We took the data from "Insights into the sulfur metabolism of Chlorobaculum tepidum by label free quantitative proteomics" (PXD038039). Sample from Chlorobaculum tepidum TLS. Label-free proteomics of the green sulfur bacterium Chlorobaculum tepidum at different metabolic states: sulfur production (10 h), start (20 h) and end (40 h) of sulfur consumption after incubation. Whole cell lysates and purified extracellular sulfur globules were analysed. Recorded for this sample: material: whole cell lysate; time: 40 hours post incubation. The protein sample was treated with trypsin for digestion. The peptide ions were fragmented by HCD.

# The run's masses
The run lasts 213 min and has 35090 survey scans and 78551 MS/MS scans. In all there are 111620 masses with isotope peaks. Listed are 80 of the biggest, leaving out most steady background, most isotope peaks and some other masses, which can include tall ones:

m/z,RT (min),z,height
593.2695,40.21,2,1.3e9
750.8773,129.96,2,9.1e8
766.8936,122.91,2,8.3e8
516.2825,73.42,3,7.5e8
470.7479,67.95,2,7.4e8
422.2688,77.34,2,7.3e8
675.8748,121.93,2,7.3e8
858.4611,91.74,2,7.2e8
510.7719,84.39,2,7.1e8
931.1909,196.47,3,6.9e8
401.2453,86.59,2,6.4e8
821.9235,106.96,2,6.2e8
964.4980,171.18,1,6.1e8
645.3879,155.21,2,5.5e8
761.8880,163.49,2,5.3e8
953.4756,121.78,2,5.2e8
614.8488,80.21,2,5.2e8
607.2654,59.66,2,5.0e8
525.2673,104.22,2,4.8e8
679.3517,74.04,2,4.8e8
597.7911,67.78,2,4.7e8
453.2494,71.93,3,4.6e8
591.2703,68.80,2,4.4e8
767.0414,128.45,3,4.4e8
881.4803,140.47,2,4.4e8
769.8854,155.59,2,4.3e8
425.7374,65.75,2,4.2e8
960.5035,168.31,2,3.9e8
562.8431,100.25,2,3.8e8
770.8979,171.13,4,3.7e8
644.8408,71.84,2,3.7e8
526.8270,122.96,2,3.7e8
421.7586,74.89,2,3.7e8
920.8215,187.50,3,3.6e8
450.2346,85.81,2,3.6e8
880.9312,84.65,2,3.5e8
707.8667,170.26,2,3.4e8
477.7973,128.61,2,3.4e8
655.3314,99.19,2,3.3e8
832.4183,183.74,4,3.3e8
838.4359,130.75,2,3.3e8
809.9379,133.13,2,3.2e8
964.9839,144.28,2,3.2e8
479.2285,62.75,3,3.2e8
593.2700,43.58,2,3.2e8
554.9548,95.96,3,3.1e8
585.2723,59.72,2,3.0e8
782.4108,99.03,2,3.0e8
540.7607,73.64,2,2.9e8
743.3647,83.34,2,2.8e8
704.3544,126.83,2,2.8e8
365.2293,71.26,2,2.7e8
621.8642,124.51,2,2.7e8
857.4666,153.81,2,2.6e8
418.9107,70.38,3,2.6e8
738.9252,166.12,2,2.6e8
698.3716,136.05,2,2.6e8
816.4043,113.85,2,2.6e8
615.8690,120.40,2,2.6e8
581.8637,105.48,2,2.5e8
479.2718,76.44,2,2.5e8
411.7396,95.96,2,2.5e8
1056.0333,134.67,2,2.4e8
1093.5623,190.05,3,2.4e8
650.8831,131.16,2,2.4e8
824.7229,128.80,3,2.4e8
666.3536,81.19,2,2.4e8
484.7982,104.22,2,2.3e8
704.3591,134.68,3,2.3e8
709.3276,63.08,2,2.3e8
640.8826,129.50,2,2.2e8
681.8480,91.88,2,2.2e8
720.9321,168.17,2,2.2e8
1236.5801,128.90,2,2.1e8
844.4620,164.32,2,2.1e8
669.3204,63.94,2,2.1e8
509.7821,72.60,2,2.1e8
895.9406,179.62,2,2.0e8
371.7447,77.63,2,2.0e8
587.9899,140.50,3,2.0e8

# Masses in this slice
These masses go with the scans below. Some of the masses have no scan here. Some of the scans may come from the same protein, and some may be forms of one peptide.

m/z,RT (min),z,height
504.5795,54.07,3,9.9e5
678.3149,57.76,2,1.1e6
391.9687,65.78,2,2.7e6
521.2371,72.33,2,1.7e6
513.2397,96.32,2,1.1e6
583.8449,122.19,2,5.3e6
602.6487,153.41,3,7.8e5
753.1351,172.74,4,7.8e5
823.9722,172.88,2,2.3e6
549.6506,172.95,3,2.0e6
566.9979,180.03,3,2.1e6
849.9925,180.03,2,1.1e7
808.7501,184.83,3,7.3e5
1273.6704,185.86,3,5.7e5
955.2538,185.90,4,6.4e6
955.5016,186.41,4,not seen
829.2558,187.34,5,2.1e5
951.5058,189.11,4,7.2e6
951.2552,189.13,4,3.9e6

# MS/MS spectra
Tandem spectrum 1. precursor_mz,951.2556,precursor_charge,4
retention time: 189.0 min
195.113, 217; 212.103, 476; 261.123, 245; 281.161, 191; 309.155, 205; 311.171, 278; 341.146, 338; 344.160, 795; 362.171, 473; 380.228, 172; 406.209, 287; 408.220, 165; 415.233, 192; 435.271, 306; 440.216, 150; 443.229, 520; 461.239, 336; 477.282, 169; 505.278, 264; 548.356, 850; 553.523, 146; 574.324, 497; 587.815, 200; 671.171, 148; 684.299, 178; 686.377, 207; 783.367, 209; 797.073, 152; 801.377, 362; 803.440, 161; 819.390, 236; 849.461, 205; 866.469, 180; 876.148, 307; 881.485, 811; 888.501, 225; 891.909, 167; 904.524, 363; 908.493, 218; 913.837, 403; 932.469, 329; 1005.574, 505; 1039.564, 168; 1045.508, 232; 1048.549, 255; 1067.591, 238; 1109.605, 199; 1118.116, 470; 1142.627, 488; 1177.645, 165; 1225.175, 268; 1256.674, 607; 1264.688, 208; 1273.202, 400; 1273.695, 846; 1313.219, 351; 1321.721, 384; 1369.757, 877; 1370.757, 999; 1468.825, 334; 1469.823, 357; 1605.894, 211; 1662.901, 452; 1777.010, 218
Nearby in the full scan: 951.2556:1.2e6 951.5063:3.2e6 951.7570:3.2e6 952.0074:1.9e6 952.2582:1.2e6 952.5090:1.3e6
Identified fragments: 435.271 y3; 548.356 y4; 904.524 y7; 1005.574 y8; 1142.627 y9; 1256.674 y10; 1369.757 y11; 1468.825 y12; 1605.894 y13; 803.440 y13++; 1662.901 y14; 888.501 y15++; 1067.591 y19++; 1118.116 y20++; 1273.202 y23++; 1321.721 y24++; 881.485 y24+++; 913.837 y25+++; 819.390 b8; 932.469 b9; 1109.605 y20-NH3++; 1313.219 y24-NH3++; 341.146 b4-H2O; 801.377 b8-H2O; 1045.508 b10-H2O; 195.113 internal-PP; 212.103 internal-PN; 261.123 internal-PY; 309.155 internal-PPN; 311.171 internal-PNV; 344.160 internal-TPY-H2O; 362.171 internal-TPY; 406.209 internal-PPPN; 461.239 internal-PYTV; 505.278 internal-PPPNV; 574.324 internal-PYTVL; 1273.695 y23++ 13C; 1370.757 y11 13C; 1469.823 y12 13C
Candidate: EGATPYTVLMPPPNVTGSLTLGHVLNHTLQDIFIR
Posterior probability: 99%
Other possibilities: none in contention
Source protein: Valine--tRNA ligase (valS, Q8KC74)

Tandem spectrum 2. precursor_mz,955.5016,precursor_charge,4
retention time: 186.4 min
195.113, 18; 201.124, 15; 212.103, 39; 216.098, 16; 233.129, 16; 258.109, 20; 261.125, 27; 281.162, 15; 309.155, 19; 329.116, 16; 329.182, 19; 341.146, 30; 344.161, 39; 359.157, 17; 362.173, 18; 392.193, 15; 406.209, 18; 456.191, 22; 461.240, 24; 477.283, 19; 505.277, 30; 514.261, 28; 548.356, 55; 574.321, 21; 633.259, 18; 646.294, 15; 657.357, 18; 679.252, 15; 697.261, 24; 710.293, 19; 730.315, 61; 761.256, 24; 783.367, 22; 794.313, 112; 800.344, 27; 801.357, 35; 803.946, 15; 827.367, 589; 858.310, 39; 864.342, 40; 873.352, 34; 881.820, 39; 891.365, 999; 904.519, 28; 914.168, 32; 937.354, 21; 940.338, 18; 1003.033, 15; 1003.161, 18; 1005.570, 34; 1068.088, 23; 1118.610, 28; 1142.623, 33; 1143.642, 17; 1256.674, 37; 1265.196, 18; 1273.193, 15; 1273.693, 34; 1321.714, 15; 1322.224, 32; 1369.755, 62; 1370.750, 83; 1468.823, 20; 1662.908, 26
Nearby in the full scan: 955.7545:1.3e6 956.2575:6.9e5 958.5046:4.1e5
Identified fragments: no assignments
Candidate: unassigned

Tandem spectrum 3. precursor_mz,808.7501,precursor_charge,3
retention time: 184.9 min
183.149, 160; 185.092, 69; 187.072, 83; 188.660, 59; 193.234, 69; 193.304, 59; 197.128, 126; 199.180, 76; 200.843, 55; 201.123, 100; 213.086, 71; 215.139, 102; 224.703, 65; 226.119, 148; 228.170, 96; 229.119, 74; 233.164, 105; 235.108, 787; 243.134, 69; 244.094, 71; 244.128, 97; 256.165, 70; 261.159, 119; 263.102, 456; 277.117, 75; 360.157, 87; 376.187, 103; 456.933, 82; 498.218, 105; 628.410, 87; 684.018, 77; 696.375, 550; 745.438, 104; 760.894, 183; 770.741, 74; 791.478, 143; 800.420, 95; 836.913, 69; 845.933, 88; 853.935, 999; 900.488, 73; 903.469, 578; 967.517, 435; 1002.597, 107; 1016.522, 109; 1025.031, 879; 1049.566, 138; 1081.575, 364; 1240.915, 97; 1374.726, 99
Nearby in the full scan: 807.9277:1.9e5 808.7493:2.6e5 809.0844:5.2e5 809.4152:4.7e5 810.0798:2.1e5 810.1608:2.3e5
Identified fragments: 628.410 y6; 791.478 y7; 1049.566 y9; 696.375 y11++; 760.894 y12++; 853.935 y13++; 903.469 y14++; 967.517 y15++; 1025.031 y16++; 1081.575 y17++; 263.102 b2; 376.187 b3; 1374.726 y11-NH3; 1016.522 y16-NH3++; 235.108 a2; 201.123 internal-LD-CO; 228.170 internal-KV; 229.119 internal-LD; 233.164 internal-FL-CO; 244.128 internal-DK; 261.159 internal-FL
Candidate: DFLDKVWEWREEYGGLILR
Posterior probability: 99%
Other possibilities: none in contention
Source protein: Valine--tRNA ligase (valS, Q8KC74)

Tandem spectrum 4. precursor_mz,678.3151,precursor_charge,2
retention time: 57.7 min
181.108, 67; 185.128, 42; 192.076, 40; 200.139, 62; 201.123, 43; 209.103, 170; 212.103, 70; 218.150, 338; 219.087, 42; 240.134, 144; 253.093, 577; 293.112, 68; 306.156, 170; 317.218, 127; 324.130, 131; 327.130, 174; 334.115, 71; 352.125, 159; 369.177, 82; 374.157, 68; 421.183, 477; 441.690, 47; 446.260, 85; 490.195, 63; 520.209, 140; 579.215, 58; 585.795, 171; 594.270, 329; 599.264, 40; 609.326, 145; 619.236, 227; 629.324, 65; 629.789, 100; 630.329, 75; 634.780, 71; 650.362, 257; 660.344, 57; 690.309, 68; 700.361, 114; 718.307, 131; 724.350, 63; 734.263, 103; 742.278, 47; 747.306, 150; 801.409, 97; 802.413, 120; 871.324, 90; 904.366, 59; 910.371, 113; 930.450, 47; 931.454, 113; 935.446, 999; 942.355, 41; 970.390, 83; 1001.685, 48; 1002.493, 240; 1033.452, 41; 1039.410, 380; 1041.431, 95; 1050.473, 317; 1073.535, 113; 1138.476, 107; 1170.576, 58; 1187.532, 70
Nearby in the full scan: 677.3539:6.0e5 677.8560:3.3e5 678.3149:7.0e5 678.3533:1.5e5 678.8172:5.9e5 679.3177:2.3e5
Identified fragments: 218.150 y2; 317.218 y3; 446.260 y4; 609.326 y5; 724.350 y6; 935.446 y8; 1050.473 y9; 1187.532 y10; 594.270 y10++; 629.789 y11++; 306.156 b3; 421.183 b4; 747.306 b7; 374.157 b7++; 910.371 b8; 1039.410 b9; 520.209 b9++; 1138.476 b10; 200.139 y2-H2O; 201.123 y2-NH3; 1033.452 y9-NH3; 181.108 internal-AH-CO; 209.103 internal-AH; 212.103 internal-PN; 253.093 internal-HD; 293.112 internal-YE; 324.130 internal-AHD; 327.130 internal-DPN; 490.195 internal-PNDY; 619.236 internal-PNDYE; 718.307 internal-PNDYEV
Candidate: PAHDPNDYEVAK
Posterior probability: 99%
Other possibilities: none in contention
Source protein: Valine--tRNA ligase (valS, Q8KC74)

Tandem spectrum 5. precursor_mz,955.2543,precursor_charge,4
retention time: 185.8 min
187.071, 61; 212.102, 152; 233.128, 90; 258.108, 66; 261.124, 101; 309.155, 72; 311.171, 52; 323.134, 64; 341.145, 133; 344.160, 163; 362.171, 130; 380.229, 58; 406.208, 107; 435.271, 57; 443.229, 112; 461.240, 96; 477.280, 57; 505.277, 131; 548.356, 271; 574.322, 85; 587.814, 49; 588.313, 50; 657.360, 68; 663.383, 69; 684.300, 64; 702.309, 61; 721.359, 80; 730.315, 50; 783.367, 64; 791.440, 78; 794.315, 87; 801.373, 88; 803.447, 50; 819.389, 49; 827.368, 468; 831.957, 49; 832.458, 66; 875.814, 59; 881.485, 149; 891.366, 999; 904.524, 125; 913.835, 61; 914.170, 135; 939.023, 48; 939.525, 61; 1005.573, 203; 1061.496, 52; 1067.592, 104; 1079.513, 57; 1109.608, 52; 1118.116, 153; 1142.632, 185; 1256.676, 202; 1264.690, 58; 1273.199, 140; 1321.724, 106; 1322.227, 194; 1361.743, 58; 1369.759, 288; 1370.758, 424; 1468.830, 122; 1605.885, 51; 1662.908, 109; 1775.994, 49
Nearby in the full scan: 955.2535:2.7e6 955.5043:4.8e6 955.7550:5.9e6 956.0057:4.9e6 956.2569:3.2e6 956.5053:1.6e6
Against scan 1, this peptide measures about 15.99 Da heavier. Recurring here: that scan's y13++, y14, y19++, y20++, y23++, y24++, y24+++ and y25+++.
Identified fragments: 435.271 y3; 548.356 y4; 663.383 y5; 791.440 y6; 904.524 y7; 1005.573 y8; 1142.632 y9; 1256.676 y10; 1369.759 y11; 1468.830 y12; 1605.885 y13; 803.447 y13++; 1662.908 y14; 831.957 y14++; 1775.994 y15; 939.023 y16++; 1067.592 y19++; 1118.116 y20++; 1273.199 y23++; 1321.724 y24++; 881.485 y24+++; 913.835 y25+++; 187.071 b2; 258.108 b3; 819.389 b8; 1079.513 b10; 1109.608 y20-NH3++; 1264.690 y23-NH3++; 1361.743 y25-NH3++; 341.145 b4-H2O; 702.309 b7-H2O; 801.373 b8-H2O; 1061.496 b10-H2O; 212.102 internal-PN; 233.128 internal-PY-CO; 261.124 internal-PY; 309.155 internal-PPN; 311.171 internal-PNV; 344.160 internal-TPY-H2O; 362.171 internal-TPY; 406.208 internal-PPPN; 461.240 internal-PYTV; 505.277 internal-PPPNV; 574.322 internal-PYTVL; 721.359 internal-PYTVLM[Oxidation]; 832.458 y14++ 13C; 914.170 y25+++ 13C; 939.525 y16++ 13C; 1322.227 y24++ 13C; 1370.758 y11 13C
Candidate: EGATPYTVLM[Oxidation]PPPNVTGSLTLGHVLNHTLQDIFIR
Posterior probability: 99%
Other possibilities: none in contention
Source protein: Valine--tRNA ligase (valS, Q8KC74)

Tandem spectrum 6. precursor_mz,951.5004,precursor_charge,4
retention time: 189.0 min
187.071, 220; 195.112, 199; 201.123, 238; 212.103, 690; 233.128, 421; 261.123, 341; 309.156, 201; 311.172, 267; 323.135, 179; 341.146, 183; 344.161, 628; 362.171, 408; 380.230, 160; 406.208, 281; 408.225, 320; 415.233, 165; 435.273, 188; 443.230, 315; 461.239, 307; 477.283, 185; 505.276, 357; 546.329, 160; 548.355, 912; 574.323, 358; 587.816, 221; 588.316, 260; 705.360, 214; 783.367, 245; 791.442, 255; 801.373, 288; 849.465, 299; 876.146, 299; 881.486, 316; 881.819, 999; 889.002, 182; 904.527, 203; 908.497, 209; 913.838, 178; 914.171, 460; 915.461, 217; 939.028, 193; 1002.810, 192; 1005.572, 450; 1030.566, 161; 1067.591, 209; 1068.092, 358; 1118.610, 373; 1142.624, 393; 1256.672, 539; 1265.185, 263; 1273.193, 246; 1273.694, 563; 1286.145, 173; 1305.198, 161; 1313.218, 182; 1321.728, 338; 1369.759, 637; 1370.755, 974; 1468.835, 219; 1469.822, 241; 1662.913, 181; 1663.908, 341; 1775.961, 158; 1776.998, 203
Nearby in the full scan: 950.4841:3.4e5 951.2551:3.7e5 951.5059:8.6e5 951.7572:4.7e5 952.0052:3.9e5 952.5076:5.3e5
Identified fragments: no assignments
Candidate: unassigned

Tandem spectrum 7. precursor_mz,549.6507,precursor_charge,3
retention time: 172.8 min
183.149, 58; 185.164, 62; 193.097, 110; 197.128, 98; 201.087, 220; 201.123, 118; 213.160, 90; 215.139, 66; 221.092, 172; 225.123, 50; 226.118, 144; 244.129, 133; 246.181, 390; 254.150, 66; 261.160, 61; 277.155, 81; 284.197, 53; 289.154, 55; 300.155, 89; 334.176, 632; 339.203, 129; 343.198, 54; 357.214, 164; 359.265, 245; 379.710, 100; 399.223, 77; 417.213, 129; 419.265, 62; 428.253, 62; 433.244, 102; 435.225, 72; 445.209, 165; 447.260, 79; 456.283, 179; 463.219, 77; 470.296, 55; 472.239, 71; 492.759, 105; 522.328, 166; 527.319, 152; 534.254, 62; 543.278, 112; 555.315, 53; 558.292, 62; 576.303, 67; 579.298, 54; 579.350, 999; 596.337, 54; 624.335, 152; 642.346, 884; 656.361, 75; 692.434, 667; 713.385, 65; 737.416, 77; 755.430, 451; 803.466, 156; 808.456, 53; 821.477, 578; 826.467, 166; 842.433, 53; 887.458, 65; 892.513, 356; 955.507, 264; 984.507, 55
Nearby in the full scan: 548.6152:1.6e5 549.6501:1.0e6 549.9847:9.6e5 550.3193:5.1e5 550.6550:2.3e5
Identified fragments: 246.181 y2; 359.265 y3; 522.328 y4; 579.350 y5; 692.434 y6; 821.477 y7; 892.513 y8; 596.337 y11++; 244.129 b2; 357.214 b3; 456.283 b4; 527.319 b5; 642.346 b6; 755.430 b7; 826.467 b8; 955.507 b9; 803.466 y7-H2O; 226.118 b2-H2O; 339.203 b3-H2O; 624.335 b6-H2O; 737.416 b7-H2O; 808.456 b8-H2O; 185.164 internal-IV-CO; 193.097 internal-GY-CO; 201.087 internal-AE; 213.160 internal-IV; 221.092 internal-GY; 277.155 internal-YL; 284.197 internal-IVA; 300.155 internal-ADL; 334.176 internal-LGY; 399.223 internal-IVAD; 433.244 internal-GYLV; 447.260 internal-LGYL; 463.219 internal-ELGY
Candidate: DKIVADLAELGYLVK
Posterior probability: 99%
Other possibilities: none in contention
Source protein: Valine--tRNA ligase (valS, Q8KC74)

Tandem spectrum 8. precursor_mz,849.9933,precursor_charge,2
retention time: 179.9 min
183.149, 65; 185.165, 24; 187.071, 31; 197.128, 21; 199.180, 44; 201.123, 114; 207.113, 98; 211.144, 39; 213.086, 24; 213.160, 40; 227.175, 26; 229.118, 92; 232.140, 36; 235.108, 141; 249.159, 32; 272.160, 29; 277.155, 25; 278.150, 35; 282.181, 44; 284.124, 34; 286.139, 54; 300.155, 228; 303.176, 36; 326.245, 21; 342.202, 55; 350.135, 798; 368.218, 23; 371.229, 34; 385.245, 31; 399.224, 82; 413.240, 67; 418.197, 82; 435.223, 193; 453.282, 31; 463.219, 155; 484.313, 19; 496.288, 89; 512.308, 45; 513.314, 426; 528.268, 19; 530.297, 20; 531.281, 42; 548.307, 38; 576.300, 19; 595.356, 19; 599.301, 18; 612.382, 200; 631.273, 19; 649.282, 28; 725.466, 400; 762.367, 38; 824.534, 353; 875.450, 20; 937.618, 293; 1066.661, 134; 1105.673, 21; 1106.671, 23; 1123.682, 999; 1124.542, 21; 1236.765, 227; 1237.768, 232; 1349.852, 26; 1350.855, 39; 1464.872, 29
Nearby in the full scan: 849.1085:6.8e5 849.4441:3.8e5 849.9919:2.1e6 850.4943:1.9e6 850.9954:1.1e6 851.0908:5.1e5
Identified fragments: 232.140 y2; 303.176 y3; 513.314 y5; 612.382 y6; 725.466 y7; 824.534 y8; 937.618 y9; 1066.661 y10; 1123.682 y11; 1236.765 y12; 1349.852 y13; 1464.872 y14; 235.108 b2; 350.135 b3; 463.219 b4; 576.300 b5; 762.367 b7; 875.450 b8; 496.288 y5-NH3; 595.356 y6-NH3; 1105.673 y11-H2O; 207.113 a2; 435.223 a4; 548.307 a5; 183.149 internal-PI-CO; 185.165 internal-LV-CO; 187.071 internal-AD; 197.128 internal-VP; 199.180 internal-LI-CO; 201.123 internal-DL-CO; 211.144 internal-PI; 213.160 internal-LV; 227.175 internal-LI; 229.118 internal-DL; 282.181 internal-PIA; 300.155 internal-ADL; 326.245 internal-LVI; 342.202 internal-DLI; 399.224 internal-DLIG; 413.240 internal-ADLI; 1106.671 y11-H2O 13C; 1237.768 y12 13C; 1350.855 y13 13C
Candidate: YADLIGELVIVPIAGR
Posterior probability: 99%
Other possibilities: none in contention
Source protein: Valine--tRNA ligase (valS, Q8KC74)

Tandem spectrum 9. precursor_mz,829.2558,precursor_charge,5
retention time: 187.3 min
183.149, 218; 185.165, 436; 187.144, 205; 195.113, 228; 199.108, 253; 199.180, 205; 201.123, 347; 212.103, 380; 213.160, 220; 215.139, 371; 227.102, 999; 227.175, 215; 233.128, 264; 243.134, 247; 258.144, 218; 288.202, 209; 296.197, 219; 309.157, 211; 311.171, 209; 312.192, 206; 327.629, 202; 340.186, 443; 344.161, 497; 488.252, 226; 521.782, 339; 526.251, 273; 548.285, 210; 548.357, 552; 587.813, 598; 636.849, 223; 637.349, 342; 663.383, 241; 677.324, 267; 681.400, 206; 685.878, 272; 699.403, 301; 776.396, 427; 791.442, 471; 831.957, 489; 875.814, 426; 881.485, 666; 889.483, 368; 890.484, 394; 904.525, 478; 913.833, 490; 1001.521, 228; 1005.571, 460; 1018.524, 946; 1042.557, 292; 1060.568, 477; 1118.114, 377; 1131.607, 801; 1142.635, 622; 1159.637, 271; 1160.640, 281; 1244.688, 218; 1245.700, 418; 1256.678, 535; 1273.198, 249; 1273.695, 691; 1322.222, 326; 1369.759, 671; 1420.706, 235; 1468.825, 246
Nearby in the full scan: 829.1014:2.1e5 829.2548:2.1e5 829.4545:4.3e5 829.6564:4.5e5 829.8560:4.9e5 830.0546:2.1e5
Against scan 1, the neutral mass is about 340.25 Da heavier. Recurring here: scan 1's y9, y10, y11, y12, y20++, y23++, y24+++ and y25+++. Shifted by that mass: scan 1's b8 to 1159.637 (b11 here).
Identified fragments: 288.202 y2; 548.357 y4; 663.383 y5; 791.442 y6; 904.525 y7; 1005.571 y8; 1142.635 y9; 1256.678 y10; 1369.759 y11; 1468.825 y12; 831.957 y14++; 1118.114 y20++; 1273.198 y23++; 881.485 y24+++; 913.833 y25+++; 213.160 b2; 699.403 b7; 1060.568 b10; 1159.637 b11; 1160.640 b33+++; 681.400 b7-H2O; 1042.557 b10-H2O; 521.782 b10-H2O++; 185.165 a2; 187.144 internal-LT-CO; 195.113 internal-PP; 199.108 internal-TP; 201.123 internal-TV; 212.103 internal-PN; 215.139 internal-LT; 258.144 internal-KE; 309.157 internal-PPN; 311.171 internal-PNV; 1273.695 y23++ 13C
Candidate: VLKEGATPYTVLMPPPNVTGSLTLGHVLNHTLQDIFIR
Posterior probability: 99%
Other possibilities: none in contention
Source protein: Valine--tRNA ligase (valS, Q8KC74)

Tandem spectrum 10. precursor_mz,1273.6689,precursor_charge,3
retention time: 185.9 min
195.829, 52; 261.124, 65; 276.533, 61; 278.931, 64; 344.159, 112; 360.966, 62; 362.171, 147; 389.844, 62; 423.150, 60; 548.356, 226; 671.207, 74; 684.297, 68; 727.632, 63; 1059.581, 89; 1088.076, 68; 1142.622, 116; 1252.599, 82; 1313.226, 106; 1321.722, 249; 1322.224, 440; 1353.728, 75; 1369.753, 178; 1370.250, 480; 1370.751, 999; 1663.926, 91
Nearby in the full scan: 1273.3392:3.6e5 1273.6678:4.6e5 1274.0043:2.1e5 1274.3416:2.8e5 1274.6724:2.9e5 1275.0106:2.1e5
Identified fragments: 548.356 y4; 1142.622 y9; 1369.753 y11; 1321.722 y24++; 1370.250 y25++; 1313.226 y24-NH3++; 344.159 internal-TPY-H2O; 362.171 internal-TPY; 1322.224 y24++ 13C; 1370.751 y25++ 13C
Candidate: EGATPYTVLM[Oxidation]PPPNVTGSLTLGHVLNHTLQDIFIR at M+1
Posterior probability: 60%
Other possibilities: none in contention
Source protein: Valine--tRNA ligase (valS, Q8KC74), if the peptide is right

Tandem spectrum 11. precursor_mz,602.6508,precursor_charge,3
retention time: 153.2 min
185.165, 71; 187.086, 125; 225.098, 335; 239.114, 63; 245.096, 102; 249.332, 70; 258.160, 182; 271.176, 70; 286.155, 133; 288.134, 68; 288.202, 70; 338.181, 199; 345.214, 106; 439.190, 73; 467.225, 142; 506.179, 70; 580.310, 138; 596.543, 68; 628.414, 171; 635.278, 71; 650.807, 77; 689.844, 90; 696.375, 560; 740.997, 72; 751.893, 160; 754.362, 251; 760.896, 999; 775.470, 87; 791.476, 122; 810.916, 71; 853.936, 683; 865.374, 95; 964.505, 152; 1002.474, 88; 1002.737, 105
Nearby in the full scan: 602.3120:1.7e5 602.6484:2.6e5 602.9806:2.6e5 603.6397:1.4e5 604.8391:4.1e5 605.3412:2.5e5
Against scan 3, the neutral mass is about 618.30 Da lighter. Shared peaks include that scan's y6, y7, y11++, y12++ and y13++.
Identified fragments: 288.202 y2; 628.414 y6; 791.476 y7; 696.375 y11++; 760.896 y12++; 853.936 y13++; 286.155 b2; 271.176 y2-NH3; 751.893 y12-H2O++; 258.160 a2
Candidate: VWEWREEYGGLILR
Posterior probability: 90%
Other possibilities: none in contention
Source protein: Valine--tRNA ligase (valS, Q8KC74)

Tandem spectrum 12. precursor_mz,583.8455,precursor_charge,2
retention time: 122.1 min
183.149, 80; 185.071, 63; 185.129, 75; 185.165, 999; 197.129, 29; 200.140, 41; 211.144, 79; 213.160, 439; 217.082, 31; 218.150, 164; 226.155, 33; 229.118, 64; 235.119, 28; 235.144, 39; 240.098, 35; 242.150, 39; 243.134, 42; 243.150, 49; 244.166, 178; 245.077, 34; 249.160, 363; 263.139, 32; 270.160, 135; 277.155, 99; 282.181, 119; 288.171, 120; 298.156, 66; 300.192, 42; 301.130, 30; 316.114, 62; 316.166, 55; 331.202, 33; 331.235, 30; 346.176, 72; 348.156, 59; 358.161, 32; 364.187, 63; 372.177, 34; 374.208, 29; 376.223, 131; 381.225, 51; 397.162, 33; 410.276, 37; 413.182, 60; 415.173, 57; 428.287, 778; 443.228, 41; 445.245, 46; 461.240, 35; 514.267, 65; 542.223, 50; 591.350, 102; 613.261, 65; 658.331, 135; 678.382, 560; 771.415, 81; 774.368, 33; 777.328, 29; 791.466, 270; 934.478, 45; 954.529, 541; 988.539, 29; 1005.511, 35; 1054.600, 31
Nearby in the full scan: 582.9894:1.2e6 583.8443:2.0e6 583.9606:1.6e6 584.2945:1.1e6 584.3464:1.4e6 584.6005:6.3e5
Identified fragments: 218.150 y2; 331.235 y3; 428.287 y4; 591.350 y5; 678.382 y6; 791.466 y7; 954.529 y8; 213.160 b2; 376.223 b3; 200.140 y2-H2O; 410.276 y4-H2O; 185.165 a2; 183.149 internal-PL-CO; 185.129 internal-LA; 211.144 internal-PL; 235.144 internal-VY-CO; 249.160 internal-YI-CO; 263.139 internal-VY; 277.155 internal-YI; 282.181 internal-PLA; 346.176 internal-YIS-H2O; 348.156 internal-SYP; 364.187 internal-YIS; 374.208 internal-YPL; 445.245 internal-YPLA; 461.240 internal-ISYP
Candidate: LVYISYPLAK
Posterior probability: 99%
Other possibilities: none in contention
Source protein: Valine--tRNA ligase (valS, Q8KC74)

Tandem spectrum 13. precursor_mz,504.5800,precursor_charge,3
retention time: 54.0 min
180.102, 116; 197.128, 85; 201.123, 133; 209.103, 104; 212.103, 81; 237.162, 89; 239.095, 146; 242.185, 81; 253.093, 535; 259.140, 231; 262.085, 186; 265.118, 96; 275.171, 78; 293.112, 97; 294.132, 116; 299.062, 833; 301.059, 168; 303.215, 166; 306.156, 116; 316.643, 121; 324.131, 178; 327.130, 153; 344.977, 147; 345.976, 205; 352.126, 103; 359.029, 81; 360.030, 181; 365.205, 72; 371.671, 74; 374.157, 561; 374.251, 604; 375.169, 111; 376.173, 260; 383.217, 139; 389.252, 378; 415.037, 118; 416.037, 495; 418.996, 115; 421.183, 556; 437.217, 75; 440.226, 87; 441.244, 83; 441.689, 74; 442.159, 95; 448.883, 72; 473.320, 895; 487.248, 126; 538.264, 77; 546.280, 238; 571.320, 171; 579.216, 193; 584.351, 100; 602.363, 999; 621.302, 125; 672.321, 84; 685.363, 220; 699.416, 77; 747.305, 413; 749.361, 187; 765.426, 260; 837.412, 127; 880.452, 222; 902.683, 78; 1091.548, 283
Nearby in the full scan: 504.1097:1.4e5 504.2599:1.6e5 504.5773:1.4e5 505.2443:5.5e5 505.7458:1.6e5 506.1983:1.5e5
Relative to scan 4, this peptide measures about 156.10 Da heavier. Shared peaks include that scan's b3, b4, b7 and b7++. Moved by the same mass: that scan's y2 to 374.251 (y3 here), y3 to 473.320 (y4 here), y4 to 602.363 (y5 here), y5 to 765.426 (y6 here), y6 to 880.452 (y7 here).
Identified fragments: 303.215 y2; 374.251 y3; 473.320 y4; 237.162 y4++; 602.363 y5; 765.426 y6; 383.217 y6++; 880.452 y7; 1091.548 y9; 546.280 y9++; 672.321 y11++; 306.156 b3; 421.183 b4; 316.643 b6++; 747.305 b7; 374.157 b7++; 584.351 y5-H2O; 209.103 internal-AH; 212.103 internal-PN; 253.093 internal-HD; 265.118 internal-YE-CO; 293.112 internal-YE; 324.131 internal-AHD; 327.130 internal-DPN; 442.159 internal-DPND
Candidate: PAHDPNDYEVAKR
Posterior probability: 99%
Other possibilities: none in contention
Source protein: Valine--tRNA ligase (valS, Q8KC74)

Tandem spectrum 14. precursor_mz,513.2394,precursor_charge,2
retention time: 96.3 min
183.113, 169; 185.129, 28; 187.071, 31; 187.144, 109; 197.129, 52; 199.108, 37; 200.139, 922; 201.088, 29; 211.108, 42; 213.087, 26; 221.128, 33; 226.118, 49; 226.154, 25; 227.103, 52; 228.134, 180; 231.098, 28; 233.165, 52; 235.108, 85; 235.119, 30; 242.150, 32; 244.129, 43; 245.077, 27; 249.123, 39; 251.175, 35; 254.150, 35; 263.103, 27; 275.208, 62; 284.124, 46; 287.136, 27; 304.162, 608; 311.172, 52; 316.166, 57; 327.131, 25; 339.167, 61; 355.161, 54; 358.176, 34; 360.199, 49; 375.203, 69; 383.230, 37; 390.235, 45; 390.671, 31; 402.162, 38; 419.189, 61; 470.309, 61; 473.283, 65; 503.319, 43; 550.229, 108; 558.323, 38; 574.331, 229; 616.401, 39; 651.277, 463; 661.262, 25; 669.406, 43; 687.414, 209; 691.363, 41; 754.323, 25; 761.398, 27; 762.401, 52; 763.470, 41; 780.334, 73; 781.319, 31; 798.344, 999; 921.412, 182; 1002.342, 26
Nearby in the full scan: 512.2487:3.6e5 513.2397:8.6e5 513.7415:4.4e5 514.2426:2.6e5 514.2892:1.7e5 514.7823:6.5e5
Identified fragments: 304.162 y2; 419.189 y3; 550.229 y4; 651.277 y5; 798.344 y6; 228.134 b2; 375.203 b3; 287.136 y2-NH3; 402.162 y3-NH3; 780.334 y6-H2O; 781.319 y6-NH3; 390.671 y6-H2O++; 211.108 b2-NH3; 358.176 b3-NH3; 200.139 a2; 221.128 internal-FT-CO; 245.077 internal-DE; 249.123 internal-FT
Candidate: NLFTMDER
Posterior probability: 99%
Other possibilities: none in contention
Source protein: Valine--tRNA ligase (valS, Q8KC74)

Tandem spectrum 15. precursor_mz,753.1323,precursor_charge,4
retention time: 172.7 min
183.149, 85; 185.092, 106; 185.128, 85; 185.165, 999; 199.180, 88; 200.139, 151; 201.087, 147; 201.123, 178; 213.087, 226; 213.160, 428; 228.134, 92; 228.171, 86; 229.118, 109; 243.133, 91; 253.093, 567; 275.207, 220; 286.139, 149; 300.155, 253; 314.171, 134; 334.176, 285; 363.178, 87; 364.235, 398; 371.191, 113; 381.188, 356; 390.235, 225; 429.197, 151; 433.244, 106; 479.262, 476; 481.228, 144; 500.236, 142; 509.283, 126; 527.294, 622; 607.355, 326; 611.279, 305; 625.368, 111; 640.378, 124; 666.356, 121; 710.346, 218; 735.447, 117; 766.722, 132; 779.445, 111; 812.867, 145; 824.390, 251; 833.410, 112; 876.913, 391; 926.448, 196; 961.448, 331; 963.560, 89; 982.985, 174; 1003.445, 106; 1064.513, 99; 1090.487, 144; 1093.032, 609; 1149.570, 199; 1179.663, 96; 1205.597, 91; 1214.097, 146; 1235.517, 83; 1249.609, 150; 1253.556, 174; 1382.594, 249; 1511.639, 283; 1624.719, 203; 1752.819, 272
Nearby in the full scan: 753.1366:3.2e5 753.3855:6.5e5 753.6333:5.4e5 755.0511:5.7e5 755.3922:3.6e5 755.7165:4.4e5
Identified fragments: 611.279 y5; 710.346 y6; 824.390 y7; 961.448 y8; 481.228 y8++; 1090.487 y9; 1253.556 y10; 1382.594 y11; 1511.639 y12; 1624.719 y13; 812.867 y13++; 1752.819 y14; 876.913 y14++; 926.448 y15++; 982.985 y16++; 1064.513 y17++; 1093.032 y18++; 1149.570 y19++; 766.722 y19+++; 1214.097 y20++; 1249.609 y21++; 833.410 y21+++; 213.160 b2; 185.165 a2; 185.128 internal-LA; 201.087 internal-AE; 201.123 internal-DL-CO; 228.171 internal-VK; 229.118 internal-DL; 243.133 internal-EL; 286.139 internal-VAD; 300.155 internal-ADL; 314.171 internal-LAE; 334.176 internal-LGY; 371.191 internal-ADLA; 429.197 internal-DLAE; 433.244 internal-GYLV
Candidate: IVADLAELGYLVKLEEYEHNVGYSER
Posterior probability: 99%
Other possibilities: none in contention
Source protein: Valine--tRNA ligase (valS, Q8KC74)

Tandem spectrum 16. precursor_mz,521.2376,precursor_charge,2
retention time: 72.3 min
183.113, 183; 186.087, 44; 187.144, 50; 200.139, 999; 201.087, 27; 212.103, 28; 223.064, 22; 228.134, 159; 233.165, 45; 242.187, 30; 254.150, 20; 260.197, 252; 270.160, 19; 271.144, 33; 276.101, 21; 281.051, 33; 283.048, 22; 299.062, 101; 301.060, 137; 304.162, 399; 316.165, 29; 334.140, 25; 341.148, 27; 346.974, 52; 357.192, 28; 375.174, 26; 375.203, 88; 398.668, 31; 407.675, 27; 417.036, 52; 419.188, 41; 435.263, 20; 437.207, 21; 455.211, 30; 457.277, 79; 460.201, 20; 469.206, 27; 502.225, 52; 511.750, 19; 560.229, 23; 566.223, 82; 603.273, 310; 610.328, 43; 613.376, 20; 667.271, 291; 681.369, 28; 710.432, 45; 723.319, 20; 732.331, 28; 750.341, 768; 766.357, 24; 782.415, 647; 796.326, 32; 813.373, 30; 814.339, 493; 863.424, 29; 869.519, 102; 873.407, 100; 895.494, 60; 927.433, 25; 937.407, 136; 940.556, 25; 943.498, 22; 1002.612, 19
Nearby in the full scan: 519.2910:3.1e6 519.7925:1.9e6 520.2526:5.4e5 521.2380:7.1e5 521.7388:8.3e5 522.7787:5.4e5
Compared with scan 14, this peptide measures about 16.00 Da heavier. Shared peaks include that scan's b2, b3, y2 and y3. Shifted by that mass: that scan's y4 to 566.223, y5 to 667.271, y6 to 814.339.
Identified fragments: 304.162 y2; 419.188 y3; 566.223 y4; 667.271 y5; 334.140 y5++; 814.339 y6; 407.675 y6++; 927.433 y7; 228.134 b2; 375.203 b3; 502.225 y4-CH4SO; 603.273 y5-CH4SO; 750.341 y6-CH4SO; 796.326 y6-H2O; 398.668 y6-H2O++; 863.424 y7-CH4SO; 455.211 y7-H2O++; 357.192 b3-H2O; 200.139 a2
Candidate: NLFTM[Oxidation]DER
Posterior probability: 99%
Other possibilities: none in contention
Source protein: Valine--tRNA ligase (valS, Q8KC74)

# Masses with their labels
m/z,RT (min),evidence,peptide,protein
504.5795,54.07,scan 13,PAHDPNDYEVAKR,valS
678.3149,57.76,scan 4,PAHDPNDYEVAK,valS
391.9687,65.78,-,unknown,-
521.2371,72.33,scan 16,NLFTM[Oxidation]DER,valS
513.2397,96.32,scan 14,NLFTMDER,valS
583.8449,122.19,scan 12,LVYISYPLAK,valS
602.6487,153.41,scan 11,VWEWREEYGGLILR,valS
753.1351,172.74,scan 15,IVADLAELGYLVKLEEYEHNVGYSER,valS
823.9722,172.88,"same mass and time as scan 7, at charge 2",DKIVADLAELGYLVK,valS
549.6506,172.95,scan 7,DKIVADLAELGYLVK,valS
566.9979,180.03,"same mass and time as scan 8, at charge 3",YADLIGELVIVPIAGR,valS
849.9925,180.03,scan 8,YADLIGELVIVPIAGR,valS
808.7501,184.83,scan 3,DFLDKVWEWREEYGGLILR,valS
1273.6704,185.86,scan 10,EGATPYTVLM[Oxidation]PPPNVTGSLTLGHVLNHTLQDIFIR at M+1 (uncertain),"valS, if the peptide is right"
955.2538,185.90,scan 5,EGATPYTVLM[Oxidation]PPPNVTGSLTLGHVLNHTLQDIFIR,valS
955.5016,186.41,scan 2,unknown,-
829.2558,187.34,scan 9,VLKEGATPYTVLMPPPNVTGSLTLGHVLNHTLQDIFIR,valS
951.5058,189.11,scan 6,unknown,-
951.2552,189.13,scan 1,EGATPYTVLMPPPNVTGSLTLGHVLNHTLQDIFIR,valS

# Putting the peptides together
- Scans 1, 3, 4, 5, 7, 8, 9, 11, 12, 13, 14, 15 and 16: 11 peptides of Valine--tRNA ligase (valS, Q8KC74). These scans cover residues 40-77, 121-139, 153-160, 209-218, 249-264, 287-299 and 330-357 of its 901 residues. Scan 10 may belong here too.